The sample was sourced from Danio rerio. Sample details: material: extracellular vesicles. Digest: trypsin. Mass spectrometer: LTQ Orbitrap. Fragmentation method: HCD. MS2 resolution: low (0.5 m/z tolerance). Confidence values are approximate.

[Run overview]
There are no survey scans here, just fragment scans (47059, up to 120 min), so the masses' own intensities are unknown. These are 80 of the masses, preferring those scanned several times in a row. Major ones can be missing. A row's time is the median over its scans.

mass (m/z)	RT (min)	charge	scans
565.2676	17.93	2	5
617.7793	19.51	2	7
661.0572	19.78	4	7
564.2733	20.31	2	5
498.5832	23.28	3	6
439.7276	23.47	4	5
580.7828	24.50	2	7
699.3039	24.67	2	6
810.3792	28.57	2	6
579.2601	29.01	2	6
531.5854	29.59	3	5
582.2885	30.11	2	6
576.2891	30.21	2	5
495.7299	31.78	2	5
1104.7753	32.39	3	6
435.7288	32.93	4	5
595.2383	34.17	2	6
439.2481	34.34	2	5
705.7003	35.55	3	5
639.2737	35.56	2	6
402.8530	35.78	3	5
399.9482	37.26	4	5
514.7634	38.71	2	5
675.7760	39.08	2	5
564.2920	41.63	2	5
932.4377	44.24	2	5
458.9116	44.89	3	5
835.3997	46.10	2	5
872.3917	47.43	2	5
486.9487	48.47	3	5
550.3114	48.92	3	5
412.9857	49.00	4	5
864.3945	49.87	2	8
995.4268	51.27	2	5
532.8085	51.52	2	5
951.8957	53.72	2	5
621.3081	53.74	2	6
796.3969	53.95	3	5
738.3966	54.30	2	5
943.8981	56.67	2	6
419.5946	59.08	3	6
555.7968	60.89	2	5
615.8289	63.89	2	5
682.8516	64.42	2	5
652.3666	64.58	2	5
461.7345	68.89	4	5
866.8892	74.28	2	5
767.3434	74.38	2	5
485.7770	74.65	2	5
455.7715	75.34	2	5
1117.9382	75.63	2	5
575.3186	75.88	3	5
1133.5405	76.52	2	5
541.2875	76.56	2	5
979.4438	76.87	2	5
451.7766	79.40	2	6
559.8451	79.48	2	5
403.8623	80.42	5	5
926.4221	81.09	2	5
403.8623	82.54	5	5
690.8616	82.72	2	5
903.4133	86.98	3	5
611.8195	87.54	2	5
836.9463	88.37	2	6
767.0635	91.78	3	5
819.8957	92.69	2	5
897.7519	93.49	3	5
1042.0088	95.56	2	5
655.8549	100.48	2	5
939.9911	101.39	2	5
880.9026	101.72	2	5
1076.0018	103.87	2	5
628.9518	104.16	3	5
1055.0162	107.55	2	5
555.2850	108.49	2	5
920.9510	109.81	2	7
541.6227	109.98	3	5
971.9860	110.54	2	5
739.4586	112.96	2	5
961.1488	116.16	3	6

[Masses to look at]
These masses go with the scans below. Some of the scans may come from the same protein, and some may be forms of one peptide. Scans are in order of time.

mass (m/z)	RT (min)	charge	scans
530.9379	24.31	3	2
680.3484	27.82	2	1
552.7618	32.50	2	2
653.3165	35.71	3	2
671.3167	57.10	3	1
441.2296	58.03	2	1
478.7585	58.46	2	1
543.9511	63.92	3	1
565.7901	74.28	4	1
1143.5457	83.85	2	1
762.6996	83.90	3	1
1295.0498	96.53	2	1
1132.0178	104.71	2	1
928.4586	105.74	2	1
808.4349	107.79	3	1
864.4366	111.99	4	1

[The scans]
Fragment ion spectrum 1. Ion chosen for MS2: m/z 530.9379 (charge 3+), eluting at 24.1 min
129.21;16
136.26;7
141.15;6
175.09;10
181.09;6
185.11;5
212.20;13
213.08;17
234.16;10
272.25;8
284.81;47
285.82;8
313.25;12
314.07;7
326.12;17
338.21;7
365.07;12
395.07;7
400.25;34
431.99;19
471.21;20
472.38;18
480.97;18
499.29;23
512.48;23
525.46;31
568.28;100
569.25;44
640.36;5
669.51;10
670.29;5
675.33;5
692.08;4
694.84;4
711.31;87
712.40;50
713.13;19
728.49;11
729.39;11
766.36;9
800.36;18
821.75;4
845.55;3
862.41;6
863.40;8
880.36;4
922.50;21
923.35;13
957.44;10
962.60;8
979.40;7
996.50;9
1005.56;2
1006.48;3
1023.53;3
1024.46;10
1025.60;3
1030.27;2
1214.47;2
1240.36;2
Possible identities:
  RGPSTPDPNTPAGAPR | 99%
Peak identities:
175.09: y1
272.25: y2
284.81: y6++
400.25: y4
471.21: y5
499.29: b5
512.48: b10++
568.28: y6
569.25: y6 M+1
669.51: y7
711.31: b7
712.40: b7 M+1
766.36: y8-NH3
862.41: y9-H2O
863.40: y9-NH3
880.36: y9
922.50: b9
923.35: b9 M+1
1005.56: b10-H2O
1006.48: b10-NH3
1023.53: b10

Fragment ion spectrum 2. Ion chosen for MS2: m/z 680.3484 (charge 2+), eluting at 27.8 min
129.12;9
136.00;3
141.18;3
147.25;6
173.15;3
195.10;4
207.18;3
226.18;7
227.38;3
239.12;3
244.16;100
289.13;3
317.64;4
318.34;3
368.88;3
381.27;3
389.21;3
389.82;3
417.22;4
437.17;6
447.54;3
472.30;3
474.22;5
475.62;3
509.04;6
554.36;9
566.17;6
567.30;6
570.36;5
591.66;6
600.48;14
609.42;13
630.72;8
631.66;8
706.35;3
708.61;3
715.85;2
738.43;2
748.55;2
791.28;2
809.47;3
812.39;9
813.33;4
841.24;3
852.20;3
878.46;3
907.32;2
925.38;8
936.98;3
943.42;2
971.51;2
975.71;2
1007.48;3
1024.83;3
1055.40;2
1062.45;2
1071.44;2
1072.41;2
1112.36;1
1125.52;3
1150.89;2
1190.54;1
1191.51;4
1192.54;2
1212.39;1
Possible identities:
  QDNEDKVNKAAK | 50%
Peak identities:
129.12: y1-H2O
147.25: y1
226.18: b2-H2O
244.16: b2
289.13: y3
417.22: y4
630.72: y6
812.39: b7-NH3
813.33: b7-NH3 M+1
925.38: b8-H2O
943.42: b8
1071.44: b9
1072.41: b9 M+1
1125.52: b10-NH3

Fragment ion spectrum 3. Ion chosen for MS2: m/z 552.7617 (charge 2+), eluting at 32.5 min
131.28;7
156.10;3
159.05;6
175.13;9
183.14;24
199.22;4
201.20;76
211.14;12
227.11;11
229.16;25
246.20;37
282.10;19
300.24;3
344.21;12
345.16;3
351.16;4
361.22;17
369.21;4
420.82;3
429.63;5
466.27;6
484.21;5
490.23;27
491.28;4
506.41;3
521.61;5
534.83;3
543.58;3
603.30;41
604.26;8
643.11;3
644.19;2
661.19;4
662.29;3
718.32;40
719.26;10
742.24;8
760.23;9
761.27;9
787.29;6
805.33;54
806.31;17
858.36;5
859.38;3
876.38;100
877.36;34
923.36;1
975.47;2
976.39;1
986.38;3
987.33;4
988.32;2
Possible identities:
  EVASDLEDAR | 99%
Peak identities:
175.13: y1
201.20: a2
211.14: b2-H2O
229.16: b2
246.20: y2
282.10: b3-H2O
300.24: b3
344.21: y3-NH3
361.22: y3
369.21: b4-H2O
484.21: b5-H2O
490.23: y4
491.28: y4 M+1
603.30: y5
604.26: y5 M+1
718.32: y6
719.26: y6 M+1
787.29: y7-H2O
805.33: y7
806.31: y7 M+1
858.36: y8-H2O
876.38: y8
877.36: y8 M+1
975.47: y9
976.39: y9 M+1

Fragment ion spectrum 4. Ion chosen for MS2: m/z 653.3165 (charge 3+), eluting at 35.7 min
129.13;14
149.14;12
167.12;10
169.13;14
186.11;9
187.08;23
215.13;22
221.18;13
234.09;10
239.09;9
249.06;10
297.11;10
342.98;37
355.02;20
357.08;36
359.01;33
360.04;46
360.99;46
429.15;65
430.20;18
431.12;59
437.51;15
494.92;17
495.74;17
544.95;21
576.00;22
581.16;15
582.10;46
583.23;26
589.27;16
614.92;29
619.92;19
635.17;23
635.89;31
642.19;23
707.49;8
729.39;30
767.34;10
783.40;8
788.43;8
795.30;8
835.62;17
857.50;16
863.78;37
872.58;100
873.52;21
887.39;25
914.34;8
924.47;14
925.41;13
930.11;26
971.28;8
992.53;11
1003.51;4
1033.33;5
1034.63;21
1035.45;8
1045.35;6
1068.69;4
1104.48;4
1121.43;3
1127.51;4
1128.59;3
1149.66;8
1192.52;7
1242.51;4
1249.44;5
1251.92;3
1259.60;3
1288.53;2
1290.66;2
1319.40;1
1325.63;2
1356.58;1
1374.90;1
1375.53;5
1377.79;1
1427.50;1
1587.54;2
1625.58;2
Possible identities:
  VDPNRVNEFGTSGVDHSK | 99%
Peak identities:
129.13: y1-H2O
186.11: y3++
187.08: a2
215.13: b2
234.09: y2
576.00: b16+++ or y16-H2O+++
642.19: y6
729.39: y7
767.34: y14++ or a7
795.30: b7
872.58: y16++
887.39: y9
924.47: b8
930.11: y17++
1034.63: y10
1035.45: y10 M+1
1259.60: y12-H2O

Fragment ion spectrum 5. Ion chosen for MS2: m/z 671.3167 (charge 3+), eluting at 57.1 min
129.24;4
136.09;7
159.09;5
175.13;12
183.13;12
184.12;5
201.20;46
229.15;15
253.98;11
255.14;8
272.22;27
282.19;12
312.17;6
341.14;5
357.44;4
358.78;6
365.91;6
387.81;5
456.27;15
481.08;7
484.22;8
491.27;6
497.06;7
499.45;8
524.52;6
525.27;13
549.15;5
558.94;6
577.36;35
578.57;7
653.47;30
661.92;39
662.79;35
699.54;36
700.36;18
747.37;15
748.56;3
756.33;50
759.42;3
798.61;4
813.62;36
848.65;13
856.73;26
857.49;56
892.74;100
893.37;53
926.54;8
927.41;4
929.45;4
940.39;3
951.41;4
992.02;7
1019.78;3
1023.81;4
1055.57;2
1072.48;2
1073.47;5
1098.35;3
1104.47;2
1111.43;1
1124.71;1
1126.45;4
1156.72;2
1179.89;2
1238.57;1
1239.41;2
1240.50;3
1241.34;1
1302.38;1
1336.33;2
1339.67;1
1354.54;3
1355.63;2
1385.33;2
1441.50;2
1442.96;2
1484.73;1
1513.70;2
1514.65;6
Possible identities:
  EVASDLEDARYQYAEPR | 99%
Peak identities:
136.09: imm Y
175.13: y1
201.20: a2
229.15: b2
272.22: y2
282.19: b3-H2O
484.22: b5-H2O
577.36: y9++
699.54: y11++
756.33: y12++
813.62: y13++
856.73: y14++
892.74: y15++
926.54: y7
927.41: y7 M+1

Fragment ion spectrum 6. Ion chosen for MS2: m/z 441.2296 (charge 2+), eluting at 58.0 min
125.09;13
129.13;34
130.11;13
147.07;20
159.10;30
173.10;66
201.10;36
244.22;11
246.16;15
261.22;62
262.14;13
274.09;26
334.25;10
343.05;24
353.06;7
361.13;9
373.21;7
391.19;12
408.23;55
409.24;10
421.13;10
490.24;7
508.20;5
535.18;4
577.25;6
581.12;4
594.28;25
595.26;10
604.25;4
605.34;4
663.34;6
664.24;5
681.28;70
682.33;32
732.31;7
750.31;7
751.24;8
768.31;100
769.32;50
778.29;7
Possible identities:
  LSSWFNK | 99%
Peak identities:
129.13: y1-H2O
147.07: y1
159.10: imm W
173.10: a2
201.10: b2
261.22: y2
391.19: y3-NH3
408.23: y3
409.24: y3 M+1
577.25: y4-NH3
594.28: y4
595.26: y4 M+1
604.25: b5-NH3
663.34: y5-H2O
681.28: y5
682.33: y5 M+1
750.31: y6-H2O
751.24: y6-NH3
768.31: y6
769.32: y6 M+1

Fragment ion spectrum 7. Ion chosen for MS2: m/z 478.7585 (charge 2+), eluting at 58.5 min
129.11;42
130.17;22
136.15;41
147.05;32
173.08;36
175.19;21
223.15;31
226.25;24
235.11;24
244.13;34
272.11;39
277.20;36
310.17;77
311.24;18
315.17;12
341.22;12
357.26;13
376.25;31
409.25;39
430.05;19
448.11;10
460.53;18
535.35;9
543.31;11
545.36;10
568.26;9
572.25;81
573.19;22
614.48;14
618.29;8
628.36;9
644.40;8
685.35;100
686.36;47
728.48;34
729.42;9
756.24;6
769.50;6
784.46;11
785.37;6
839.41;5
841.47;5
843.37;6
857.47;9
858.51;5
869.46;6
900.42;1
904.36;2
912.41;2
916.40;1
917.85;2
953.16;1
Possible identities:
  DGVIYVYK | 99%
Peak identities:
129.11: y1-H2O
136.15: imm Y
147.05: y1
173.08: b2
244.13: a3
272.11: b3
310.17: y2
409.25: y3
572.25: y4
573.19: y4 M+1
685.35: y5
686.36: y5 M+1
784.46: y6
785.37: y6 M+1
841.47: y7

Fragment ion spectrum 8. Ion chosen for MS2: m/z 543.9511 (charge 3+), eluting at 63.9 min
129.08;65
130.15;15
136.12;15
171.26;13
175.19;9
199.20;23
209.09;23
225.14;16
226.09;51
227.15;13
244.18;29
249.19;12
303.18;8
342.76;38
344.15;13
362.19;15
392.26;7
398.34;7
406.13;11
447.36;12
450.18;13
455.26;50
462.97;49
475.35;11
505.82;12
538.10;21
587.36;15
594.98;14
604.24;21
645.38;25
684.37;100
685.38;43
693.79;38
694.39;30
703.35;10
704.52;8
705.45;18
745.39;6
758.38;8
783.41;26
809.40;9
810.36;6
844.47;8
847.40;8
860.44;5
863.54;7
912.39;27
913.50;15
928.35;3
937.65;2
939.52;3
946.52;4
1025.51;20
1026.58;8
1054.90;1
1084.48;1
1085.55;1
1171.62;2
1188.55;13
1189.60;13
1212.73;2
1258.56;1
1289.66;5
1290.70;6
Possible identities:
  DKPTYLEVPHFQR | 99%
Peak identities:
136.12: imm Y
171.26: b3++
175.19: y1
226.09: b2-H2O or y3++
244.18: b2
303.18: y2
342.76: y8+++ or y5++
392.26: y6++
450.18: y3
462.97: y11+++
505.82: y12+++
538.10: precursor-H2O+++
587.36: y4
594.98: y9++
645.38: y10++
684.37: y5
685.38: y5 M+1
693.79: y11++
758.38: y12++
783.41: y6
847.40: b7
912.39: y7
913.50: y7 M+1
946.52: b8
1025.51: y8
1026.58: y8 M+1
1171.62: y9-NH3
1188.55: y9
1289.66: y10

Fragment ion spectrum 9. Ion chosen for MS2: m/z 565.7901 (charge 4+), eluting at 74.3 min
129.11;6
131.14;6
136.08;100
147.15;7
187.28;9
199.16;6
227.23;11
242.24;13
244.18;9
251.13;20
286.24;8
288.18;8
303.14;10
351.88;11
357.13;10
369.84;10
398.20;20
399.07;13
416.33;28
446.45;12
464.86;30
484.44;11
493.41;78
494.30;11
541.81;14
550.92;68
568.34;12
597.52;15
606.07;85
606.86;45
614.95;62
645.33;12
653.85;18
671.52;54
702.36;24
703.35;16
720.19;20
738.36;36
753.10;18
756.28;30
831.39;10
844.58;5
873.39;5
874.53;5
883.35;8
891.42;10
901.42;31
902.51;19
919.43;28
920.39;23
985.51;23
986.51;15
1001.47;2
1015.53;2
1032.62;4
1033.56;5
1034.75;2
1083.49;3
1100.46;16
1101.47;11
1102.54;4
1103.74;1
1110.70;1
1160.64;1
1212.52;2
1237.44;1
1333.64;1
Possible identities:
  IHFLGTSYLQDGPEGNDIRK | 99%
Peak identities:
129.11: y1-H2O
136.08: imm Y
147.15: y1
251.13: b2
286.24: y2-NH3
303.14: y2
351.88: y6++
398.20: b3
416.33: y3 or y7++
464.86: y8++
493.41: y9++
541.81: y10-H2O++
550.92: y10++
568.34: b5
614.95: y11++
645.33: y5
671.52: y12++
702.36: y6
738.36: b7-H2O
753.10: y13++
756.28: b7
831.39: y7
891.42: a8
901.42: b8-H2O
902.51: b8-H2O M+1
919.43: b8
985.51: y9
986.51: y9 M+1
1015.53: b9-NH3
1032.62: b9
1083.49: y10-NH3
1100.46: y10
1101.47: y10 M+1
1160.64: b10

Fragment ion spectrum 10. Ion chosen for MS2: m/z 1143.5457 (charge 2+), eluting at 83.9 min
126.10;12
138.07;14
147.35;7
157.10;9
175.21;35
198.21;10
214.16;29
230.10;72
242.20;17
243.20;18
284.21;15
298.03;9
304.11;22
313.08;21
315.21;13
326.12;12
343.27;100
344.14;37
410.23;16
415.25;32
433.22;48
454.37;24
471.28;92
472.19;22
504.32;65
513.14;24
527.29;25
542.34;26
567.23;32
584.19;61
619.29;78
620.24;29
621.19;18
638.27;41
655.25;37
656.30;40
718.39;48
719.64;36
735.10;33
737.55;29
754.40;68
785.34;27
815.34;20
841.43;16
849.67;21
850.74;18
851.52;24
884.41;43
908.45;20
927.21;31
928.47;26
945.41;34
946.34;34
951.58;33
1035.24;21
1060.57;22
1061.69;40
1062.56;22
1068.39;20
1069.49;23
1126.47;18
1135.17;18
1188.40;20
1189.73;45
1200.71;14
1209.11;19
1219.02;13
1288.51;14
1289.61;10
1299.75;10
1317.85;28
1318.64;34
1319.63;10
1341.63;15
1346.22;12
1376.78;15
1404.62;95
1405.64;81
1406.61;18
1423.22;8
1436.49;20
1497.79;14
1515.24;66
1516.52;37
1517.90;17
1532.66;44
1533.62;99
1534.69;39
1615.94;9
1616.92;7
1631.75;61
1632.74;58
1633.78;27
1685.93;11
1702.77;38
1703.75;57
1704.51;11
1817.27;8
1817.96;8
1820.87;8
Possible identities:
  NDLQLAVQSEQDNLVDAEER | 99%
Peak identities:
157.10: y1-H2O
175.21: y1
230.10: b2
304.11: y2
315.21: a3
326.12: b3-NH3
343.27: b3
415.25: y3-H2O
433.22: y3
471.28: b4
472.19: b4 M+1
504.32: y4
567.23: b5-NH3
584.19: b5
619.29: y5
620.24: y5 M+1
638.27: b6-NH3
655.25: b6
718.39: y6
754.40: b7
908.45: y16++
928.47: y8-NH3
945.41: y8
951.58: b9-H2O
1060.57: y9
1341.63: b12
1404.62: y12
1405.64: y12 M+1
1532.66: y13
1631.75: y14
1632.74: y14 M+1
1702.77: y15

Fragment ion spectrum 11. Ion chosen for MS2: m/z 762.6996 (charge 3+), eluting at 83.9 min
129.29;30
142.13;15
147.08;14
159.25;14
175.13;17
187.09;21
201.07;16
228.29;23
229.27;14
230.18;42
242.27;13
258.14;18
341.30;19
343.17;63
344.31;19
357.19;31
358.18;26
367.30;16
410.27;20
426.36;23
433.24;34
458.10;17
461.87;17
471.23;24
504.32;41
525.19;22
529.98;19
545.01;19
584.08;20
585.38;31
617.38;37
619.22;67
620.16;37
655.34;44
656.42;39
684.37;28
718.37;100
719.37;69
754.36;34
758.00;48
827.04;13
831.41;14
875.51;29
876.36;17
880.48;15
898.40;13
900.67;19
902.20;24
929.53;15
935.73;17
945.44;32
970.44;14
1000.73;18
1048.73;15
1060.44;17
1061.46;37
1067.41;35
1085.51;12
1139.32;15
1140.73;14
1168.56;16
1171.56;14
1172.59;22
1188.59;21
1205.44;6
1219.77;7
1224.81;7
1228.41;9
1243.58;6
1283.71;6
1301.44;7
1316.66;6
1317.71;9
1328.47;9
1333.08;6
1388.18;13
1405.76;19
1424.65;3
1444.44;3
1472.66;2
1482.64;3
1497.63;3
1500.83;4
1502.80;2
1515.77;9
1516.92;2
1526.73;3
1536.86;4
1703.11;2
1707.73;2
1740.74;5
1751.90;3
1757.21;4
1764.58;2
Same neutral mass as scan 10, in a different charge state and at about the same time. Shared peaks include scan 10's b7, y1, y3, y4, y5, y6, y8 and y9.
Possible identities:
  NDLQLAVQSEQDNLVDAEER | 99%
Peak identities:
175.13: y1
230.18: b2
343.17: b3
433.24: y3
471.23: b4
504.32: y4
619.22: y5
655.34: b6
718.37: y6
754.36: b7
758.00: y13-H2O++
831.41: y7
945.44: y8
1060.44: y9
1171.56: y10-NH3
1188.59: y10
1317.71: y11

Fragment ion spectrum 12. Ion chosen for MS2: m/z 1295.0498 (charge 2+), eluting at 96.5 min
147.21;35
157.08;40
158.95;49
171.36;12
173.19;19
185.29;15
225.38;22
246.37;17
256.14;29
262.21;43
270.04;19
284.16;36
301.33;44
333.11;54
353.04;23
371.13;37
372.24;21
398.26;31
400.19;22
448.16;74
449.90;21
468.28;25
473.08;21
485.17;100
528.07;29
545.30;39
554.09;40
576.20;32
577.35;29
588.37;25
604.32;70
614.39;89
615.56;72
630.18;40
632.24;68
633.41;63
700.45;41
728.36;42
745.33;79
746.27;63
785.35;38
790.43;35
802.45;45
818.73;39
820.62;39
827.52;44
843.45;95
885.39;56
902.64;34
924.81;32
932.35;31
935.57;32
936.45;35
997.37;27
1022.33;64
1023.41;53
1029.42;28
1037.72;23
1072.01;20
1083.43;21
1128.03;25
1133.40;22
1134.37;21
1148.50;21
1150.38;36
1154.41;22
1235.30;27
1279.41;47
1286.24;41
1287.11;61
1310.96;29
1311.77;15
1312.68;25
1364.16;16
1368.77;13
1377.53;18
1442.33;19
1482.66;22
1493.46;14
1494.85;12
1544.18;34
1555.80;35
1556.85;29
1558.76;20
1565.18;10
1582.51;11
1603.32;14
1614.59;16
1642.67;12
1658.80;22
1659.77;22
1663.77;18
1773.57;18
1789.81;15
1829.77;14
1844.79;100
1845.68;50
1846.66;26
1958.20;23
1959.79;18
Possible identities:
  SPWNFLGEDTYEQSDEDQDSVK | 99%
Peak identities:
147.21: y1
157.08: a2
158.95: imm W
185.29: b2
246.37: y2
333.11: y3
353.04: b3-H2O
371.13: b3
448.16: y4
468.28: b4-NH3
485.17: b4
576.20: y5
632.24: b5
728.36: b6-NH3
745.33: b6
785.35: b7-NH3
802.45: b7
935.57: y8
1022.33: y9
1023.41: y9 M+1
1029.42: b9-NH3
1133.40: y10-NH3
1150.38: y10
1279.41: y11
1286.24: precursor-H2O++
1442.33: y12
1658.80: y14
1659.77: y14 M+1
1844.79: y16
1845.68: y16 M+1

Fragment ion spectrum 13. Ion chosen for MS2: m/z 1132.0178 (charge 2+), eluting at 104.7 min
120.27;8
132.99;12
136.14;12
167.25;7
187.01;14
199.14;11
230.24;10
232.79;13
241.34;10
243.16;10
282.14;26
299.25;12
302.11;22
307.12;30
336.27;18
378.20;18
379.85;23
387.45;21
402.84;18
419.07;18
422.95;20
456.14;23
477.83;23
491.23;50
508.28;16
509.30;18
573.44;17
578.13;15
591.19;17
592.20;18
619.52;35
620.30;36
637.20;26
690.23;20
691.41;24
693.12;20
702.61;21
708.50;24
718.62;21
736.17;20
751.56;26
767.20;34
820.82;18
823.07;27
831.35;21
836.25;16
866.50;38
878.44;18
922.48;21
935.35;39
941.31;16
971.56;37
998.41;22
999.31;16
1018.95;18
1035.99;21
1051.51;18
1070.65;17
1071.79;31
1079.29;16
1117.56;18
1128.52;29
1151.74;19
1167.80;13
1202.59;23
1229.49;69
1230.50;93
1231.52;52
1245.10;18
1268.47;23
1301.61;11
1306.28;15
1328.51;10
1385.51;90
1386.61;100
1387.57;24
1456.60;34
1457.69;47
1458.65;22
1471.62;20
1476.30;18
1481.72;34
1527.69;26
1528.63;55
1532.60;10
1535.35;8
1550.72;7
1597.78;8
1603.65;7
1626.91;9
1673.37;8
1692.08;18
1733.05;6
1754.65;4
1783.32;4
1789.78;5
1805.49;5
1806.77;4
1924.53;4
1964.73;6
Possible identities:
  VSITGDYAAGVTMDDFELAC(+57.02)K | 99%
Peak identities:
136.14: imm Y
187.01: b2
282.14: b3-H2O
307.12: y2
378.20: y3
491.23: y4
620.30: y5
736.17: b7
767.20: y6
878.44: b9
935.35: b10
1117.56: b12-H2O
1128.52: y9
1229.49: y10
1328.51: y11
1385.51: y12
1456.60: y13
1527.69: y14
1754.65: b17-H2O

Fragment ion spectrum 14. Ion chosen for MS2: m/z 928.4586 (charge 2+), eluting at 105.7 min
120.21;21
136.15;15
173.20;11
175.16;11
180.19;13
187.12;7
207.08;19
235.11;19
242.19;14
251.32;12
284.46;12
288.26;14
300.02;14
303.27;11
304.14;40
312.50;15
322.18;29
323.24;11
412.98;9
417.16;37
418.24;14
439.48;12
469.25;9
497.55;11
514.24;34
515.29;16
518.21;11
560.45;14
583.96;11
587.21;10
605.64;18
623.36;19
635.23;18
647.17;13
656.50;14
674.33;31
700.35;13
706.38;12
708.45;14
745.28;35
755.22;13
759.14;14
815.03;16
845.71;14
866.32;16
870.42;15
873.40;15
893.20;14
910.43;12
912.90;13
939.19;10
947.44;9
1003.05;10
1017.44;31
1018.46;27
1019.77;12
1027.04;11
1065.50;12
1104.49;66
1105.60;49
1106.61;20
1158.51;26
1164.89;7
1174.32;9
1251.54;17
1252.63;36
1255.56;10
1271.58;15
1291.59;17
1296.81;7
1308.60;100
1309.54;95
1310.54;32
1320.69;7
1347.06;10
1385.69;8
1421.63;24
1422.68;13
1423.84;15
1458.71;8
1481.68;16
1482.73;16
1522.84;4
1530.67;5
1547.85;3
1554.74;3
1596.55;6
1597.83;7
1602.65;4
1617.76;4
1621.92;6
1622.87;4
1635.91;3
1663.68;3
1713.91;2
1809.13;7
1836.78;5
Possible identities:
  SFSLLGFSGSQAC(+57.02)PELR | 99%
Peak identities:
175.16: y1
207.08: a2
235.11: b2
288.26: y2
304.14: b3-H2O
322.18: b3
417.16: y3 or b4-H2O
514.24: y4
587.21: b6-H2O
674.33: y5
745.28: y6
873.40: y7
1017.44: y9
1104.49: y10
1105.60: y10 M+1
1251.54: y11
1291.59: y12-NH3
1308.60: y12
1309.54: y12 M+1
1421.63: y13 or b14-H2O
1621.92: y15
1622.87: y15 M+1
1663.68: b16-H2O

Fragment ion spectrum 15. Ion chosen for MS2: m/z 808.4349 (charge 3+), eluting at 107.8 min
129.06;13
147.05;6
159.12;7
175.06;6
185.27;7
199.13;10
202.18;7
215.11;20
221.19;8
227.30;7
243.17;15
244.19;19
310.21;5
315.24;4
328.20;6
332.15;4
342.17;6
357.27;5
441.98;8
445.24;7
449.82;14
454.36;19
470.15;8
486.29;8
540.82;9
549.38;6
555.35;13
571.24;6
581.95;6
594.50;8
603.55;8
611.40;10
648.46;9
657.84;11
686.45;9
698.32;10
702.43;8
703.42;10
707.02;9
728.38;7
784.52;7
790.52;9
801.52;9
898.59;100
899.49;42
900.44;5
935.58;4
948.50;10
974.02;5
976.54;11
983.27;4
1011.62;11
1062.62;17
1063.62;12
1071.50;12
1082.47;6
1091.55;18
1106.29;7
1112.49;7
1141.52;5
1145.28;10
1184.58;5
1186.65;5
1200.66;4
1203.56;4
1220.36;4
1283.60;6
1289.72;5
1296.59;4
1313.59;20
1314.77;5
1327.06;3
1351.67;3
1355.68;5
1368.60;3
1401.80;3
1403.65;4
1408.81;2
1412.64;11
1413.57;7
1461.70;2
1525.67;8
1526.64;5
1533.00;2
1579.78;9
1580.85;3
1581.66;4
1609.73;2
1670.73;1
Possible identities:
  IEGETWKPEDQVLPVFTPLPK | 99%
Peak identities:
129.06: y1-H2O
147.05: y1
159.12: imm W
215.11: a2
243.17: b2
244.19: y2
357.27: y3
449.82: y8++
454.36: y4
555.35: y5
648.46: b11-H2O++
702.43: y6
707.02: b12++
784.52: y7-NH3
790.52: y14++
801.52: y7
898.59: y8
899.49: y8 M+1
976.54: b17-H2O++
1011.62: y9
1062.62: y18++
1091.55: y19++
1296.59: b11-NH3
1313.59: b11
1314.77: b11 M+1
1412.64: b12
1413.57: b12 M+1
1525.67: b13
1526.64: b13 M+1
1579.78: y14
1580.85: y14 M+1

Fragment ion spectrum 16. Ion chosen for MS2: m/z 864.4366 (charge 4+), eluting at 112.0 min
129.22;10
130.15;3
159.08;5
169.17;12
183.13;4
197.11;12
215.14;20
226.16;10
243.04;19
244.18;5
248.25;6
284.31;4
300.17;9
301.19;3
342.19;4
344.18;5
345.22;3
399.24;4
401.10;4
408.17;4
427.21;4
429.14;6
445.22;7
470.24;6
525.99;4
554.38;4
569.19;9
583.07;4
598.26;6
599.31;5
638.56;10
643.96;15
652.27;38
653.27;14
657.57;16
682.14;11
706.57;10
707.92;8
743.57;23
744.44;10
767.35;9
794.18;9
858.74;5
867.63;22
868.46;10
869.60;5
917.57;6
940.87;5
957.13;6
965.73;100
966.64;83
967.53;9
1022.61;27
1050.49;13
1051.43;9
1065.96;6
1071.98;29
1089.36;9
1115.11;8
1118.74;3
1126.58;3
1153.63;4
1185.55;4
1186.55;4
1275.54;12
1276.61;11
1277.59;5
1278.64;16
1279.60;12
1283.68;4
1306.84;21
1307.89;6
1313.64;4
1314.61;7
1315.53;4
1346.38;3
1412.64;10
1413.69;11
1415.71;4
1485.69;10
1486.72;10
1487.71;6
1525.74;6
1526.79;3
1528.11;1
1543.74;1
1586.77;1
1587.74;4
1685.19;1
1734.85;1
Compared with scan 15, this peptide measures about 1031.43 Da heavier. The peaks in common include scan 15's b2, b11, b12 and b13. Moved by the same mass, divided by the ion's charge: scan 15's y2 to 1275.54 (y11 here), y4 to 1485.69 (y13 here), y5 to 1586.77 (y14 here), y8++ to 965.73 (y17++ here).
Possible identities:
  IEGETWKPEDQVLPVFTPLPKPGEDPFC(+57.02)TK | 99%
Peak identities:
159.08: imm W
215.14: a2 or b4++
243.04: b2
248.25: y2
300.17: b3
408.17: y3
429.14: b4
525.99: y9++
643.96: y17+++
652.27: y5
653.27: y5 M+1
657.57: b11++
743.57: y13++
767.35: y6
794.18: y14++
867.63: y15++
965.73: y17++
1050.49: y9
1051.43: y9 M+1
1071.98: y19++ or y28+++
1126.58: y20-H2O++
1185.55: b10
1275.54: y11
1276.61: y11 M+1
1313.64: b11
1412.64: b12
1413.69: b12 M+1
1485.69: y13
1486.72: y13 M+1
1525.74: b13
1526.79: b13 M+1
1586.77: y14

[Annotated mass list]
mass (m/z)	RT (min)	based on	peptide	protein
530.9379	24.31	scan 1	RGPSTPDPNTPAGAPR	clptm1
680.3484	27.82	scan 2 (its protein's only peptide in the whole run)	QDNEDKVNKAAK (uncertain)	scyl3, if the peptide is right (rests on one peptide)
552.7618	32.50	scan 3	EVASDLEDAR	ampd1
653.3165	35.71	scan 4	VDPNRVNEFGTSGVDHSK	clptm1
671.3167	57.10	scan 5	EVASDLEDARYQYAEPR	ampd1
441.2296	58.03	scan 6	LSSWFNK	ampd1
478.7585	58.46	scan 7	DGVIYVYK	ampd1
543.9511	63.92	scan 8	DKPTYLEVPHFQR	ampd1
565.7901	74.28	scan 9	IHFLGTSYLQDGPEGNDIRK	ampd1
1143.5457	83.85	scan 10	NDLQLAVQSEQDNLVDAEER	smyhc1
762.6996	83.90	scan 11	NDLQLAVQSEQDNLVDAEER	smyhc1
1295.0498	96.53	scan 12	SPWNFLGEDTYEQSDEDQDSVK	clptm1
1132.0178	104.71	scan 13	VSITGDYAAGVTMDDFELAC(+57.02)K	ampd1
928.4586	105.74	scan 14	SFSLLGFSGSQAC(+57.02)PELR	cyp20a1
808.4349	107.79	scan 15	IEGETWKPEDQVLPVFTPLPK	ampd1
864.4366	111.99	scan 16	IEGETWKPEDQVLPVFTPLPKPGEDPFC(+57.02)TK	ampd1

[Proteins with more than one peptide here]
- Scans 1, 4 and 12: 3 peptides of Putative lipid scramblase CLPTM1 (clptm1, Q6DEL2). These scans cover residues 73-88, 323-344 and 588-605 of its 631 residues.
- Scans 3, 5, 6, 7, 8, 9, 13, 15 and 16: 9 peptides of AMP deaminase (ampd1, Q6P3G5). These scans cover residues 76-109, 140-169, 183-190, 380-396, 410-416 and 669-688 of its 717 residues.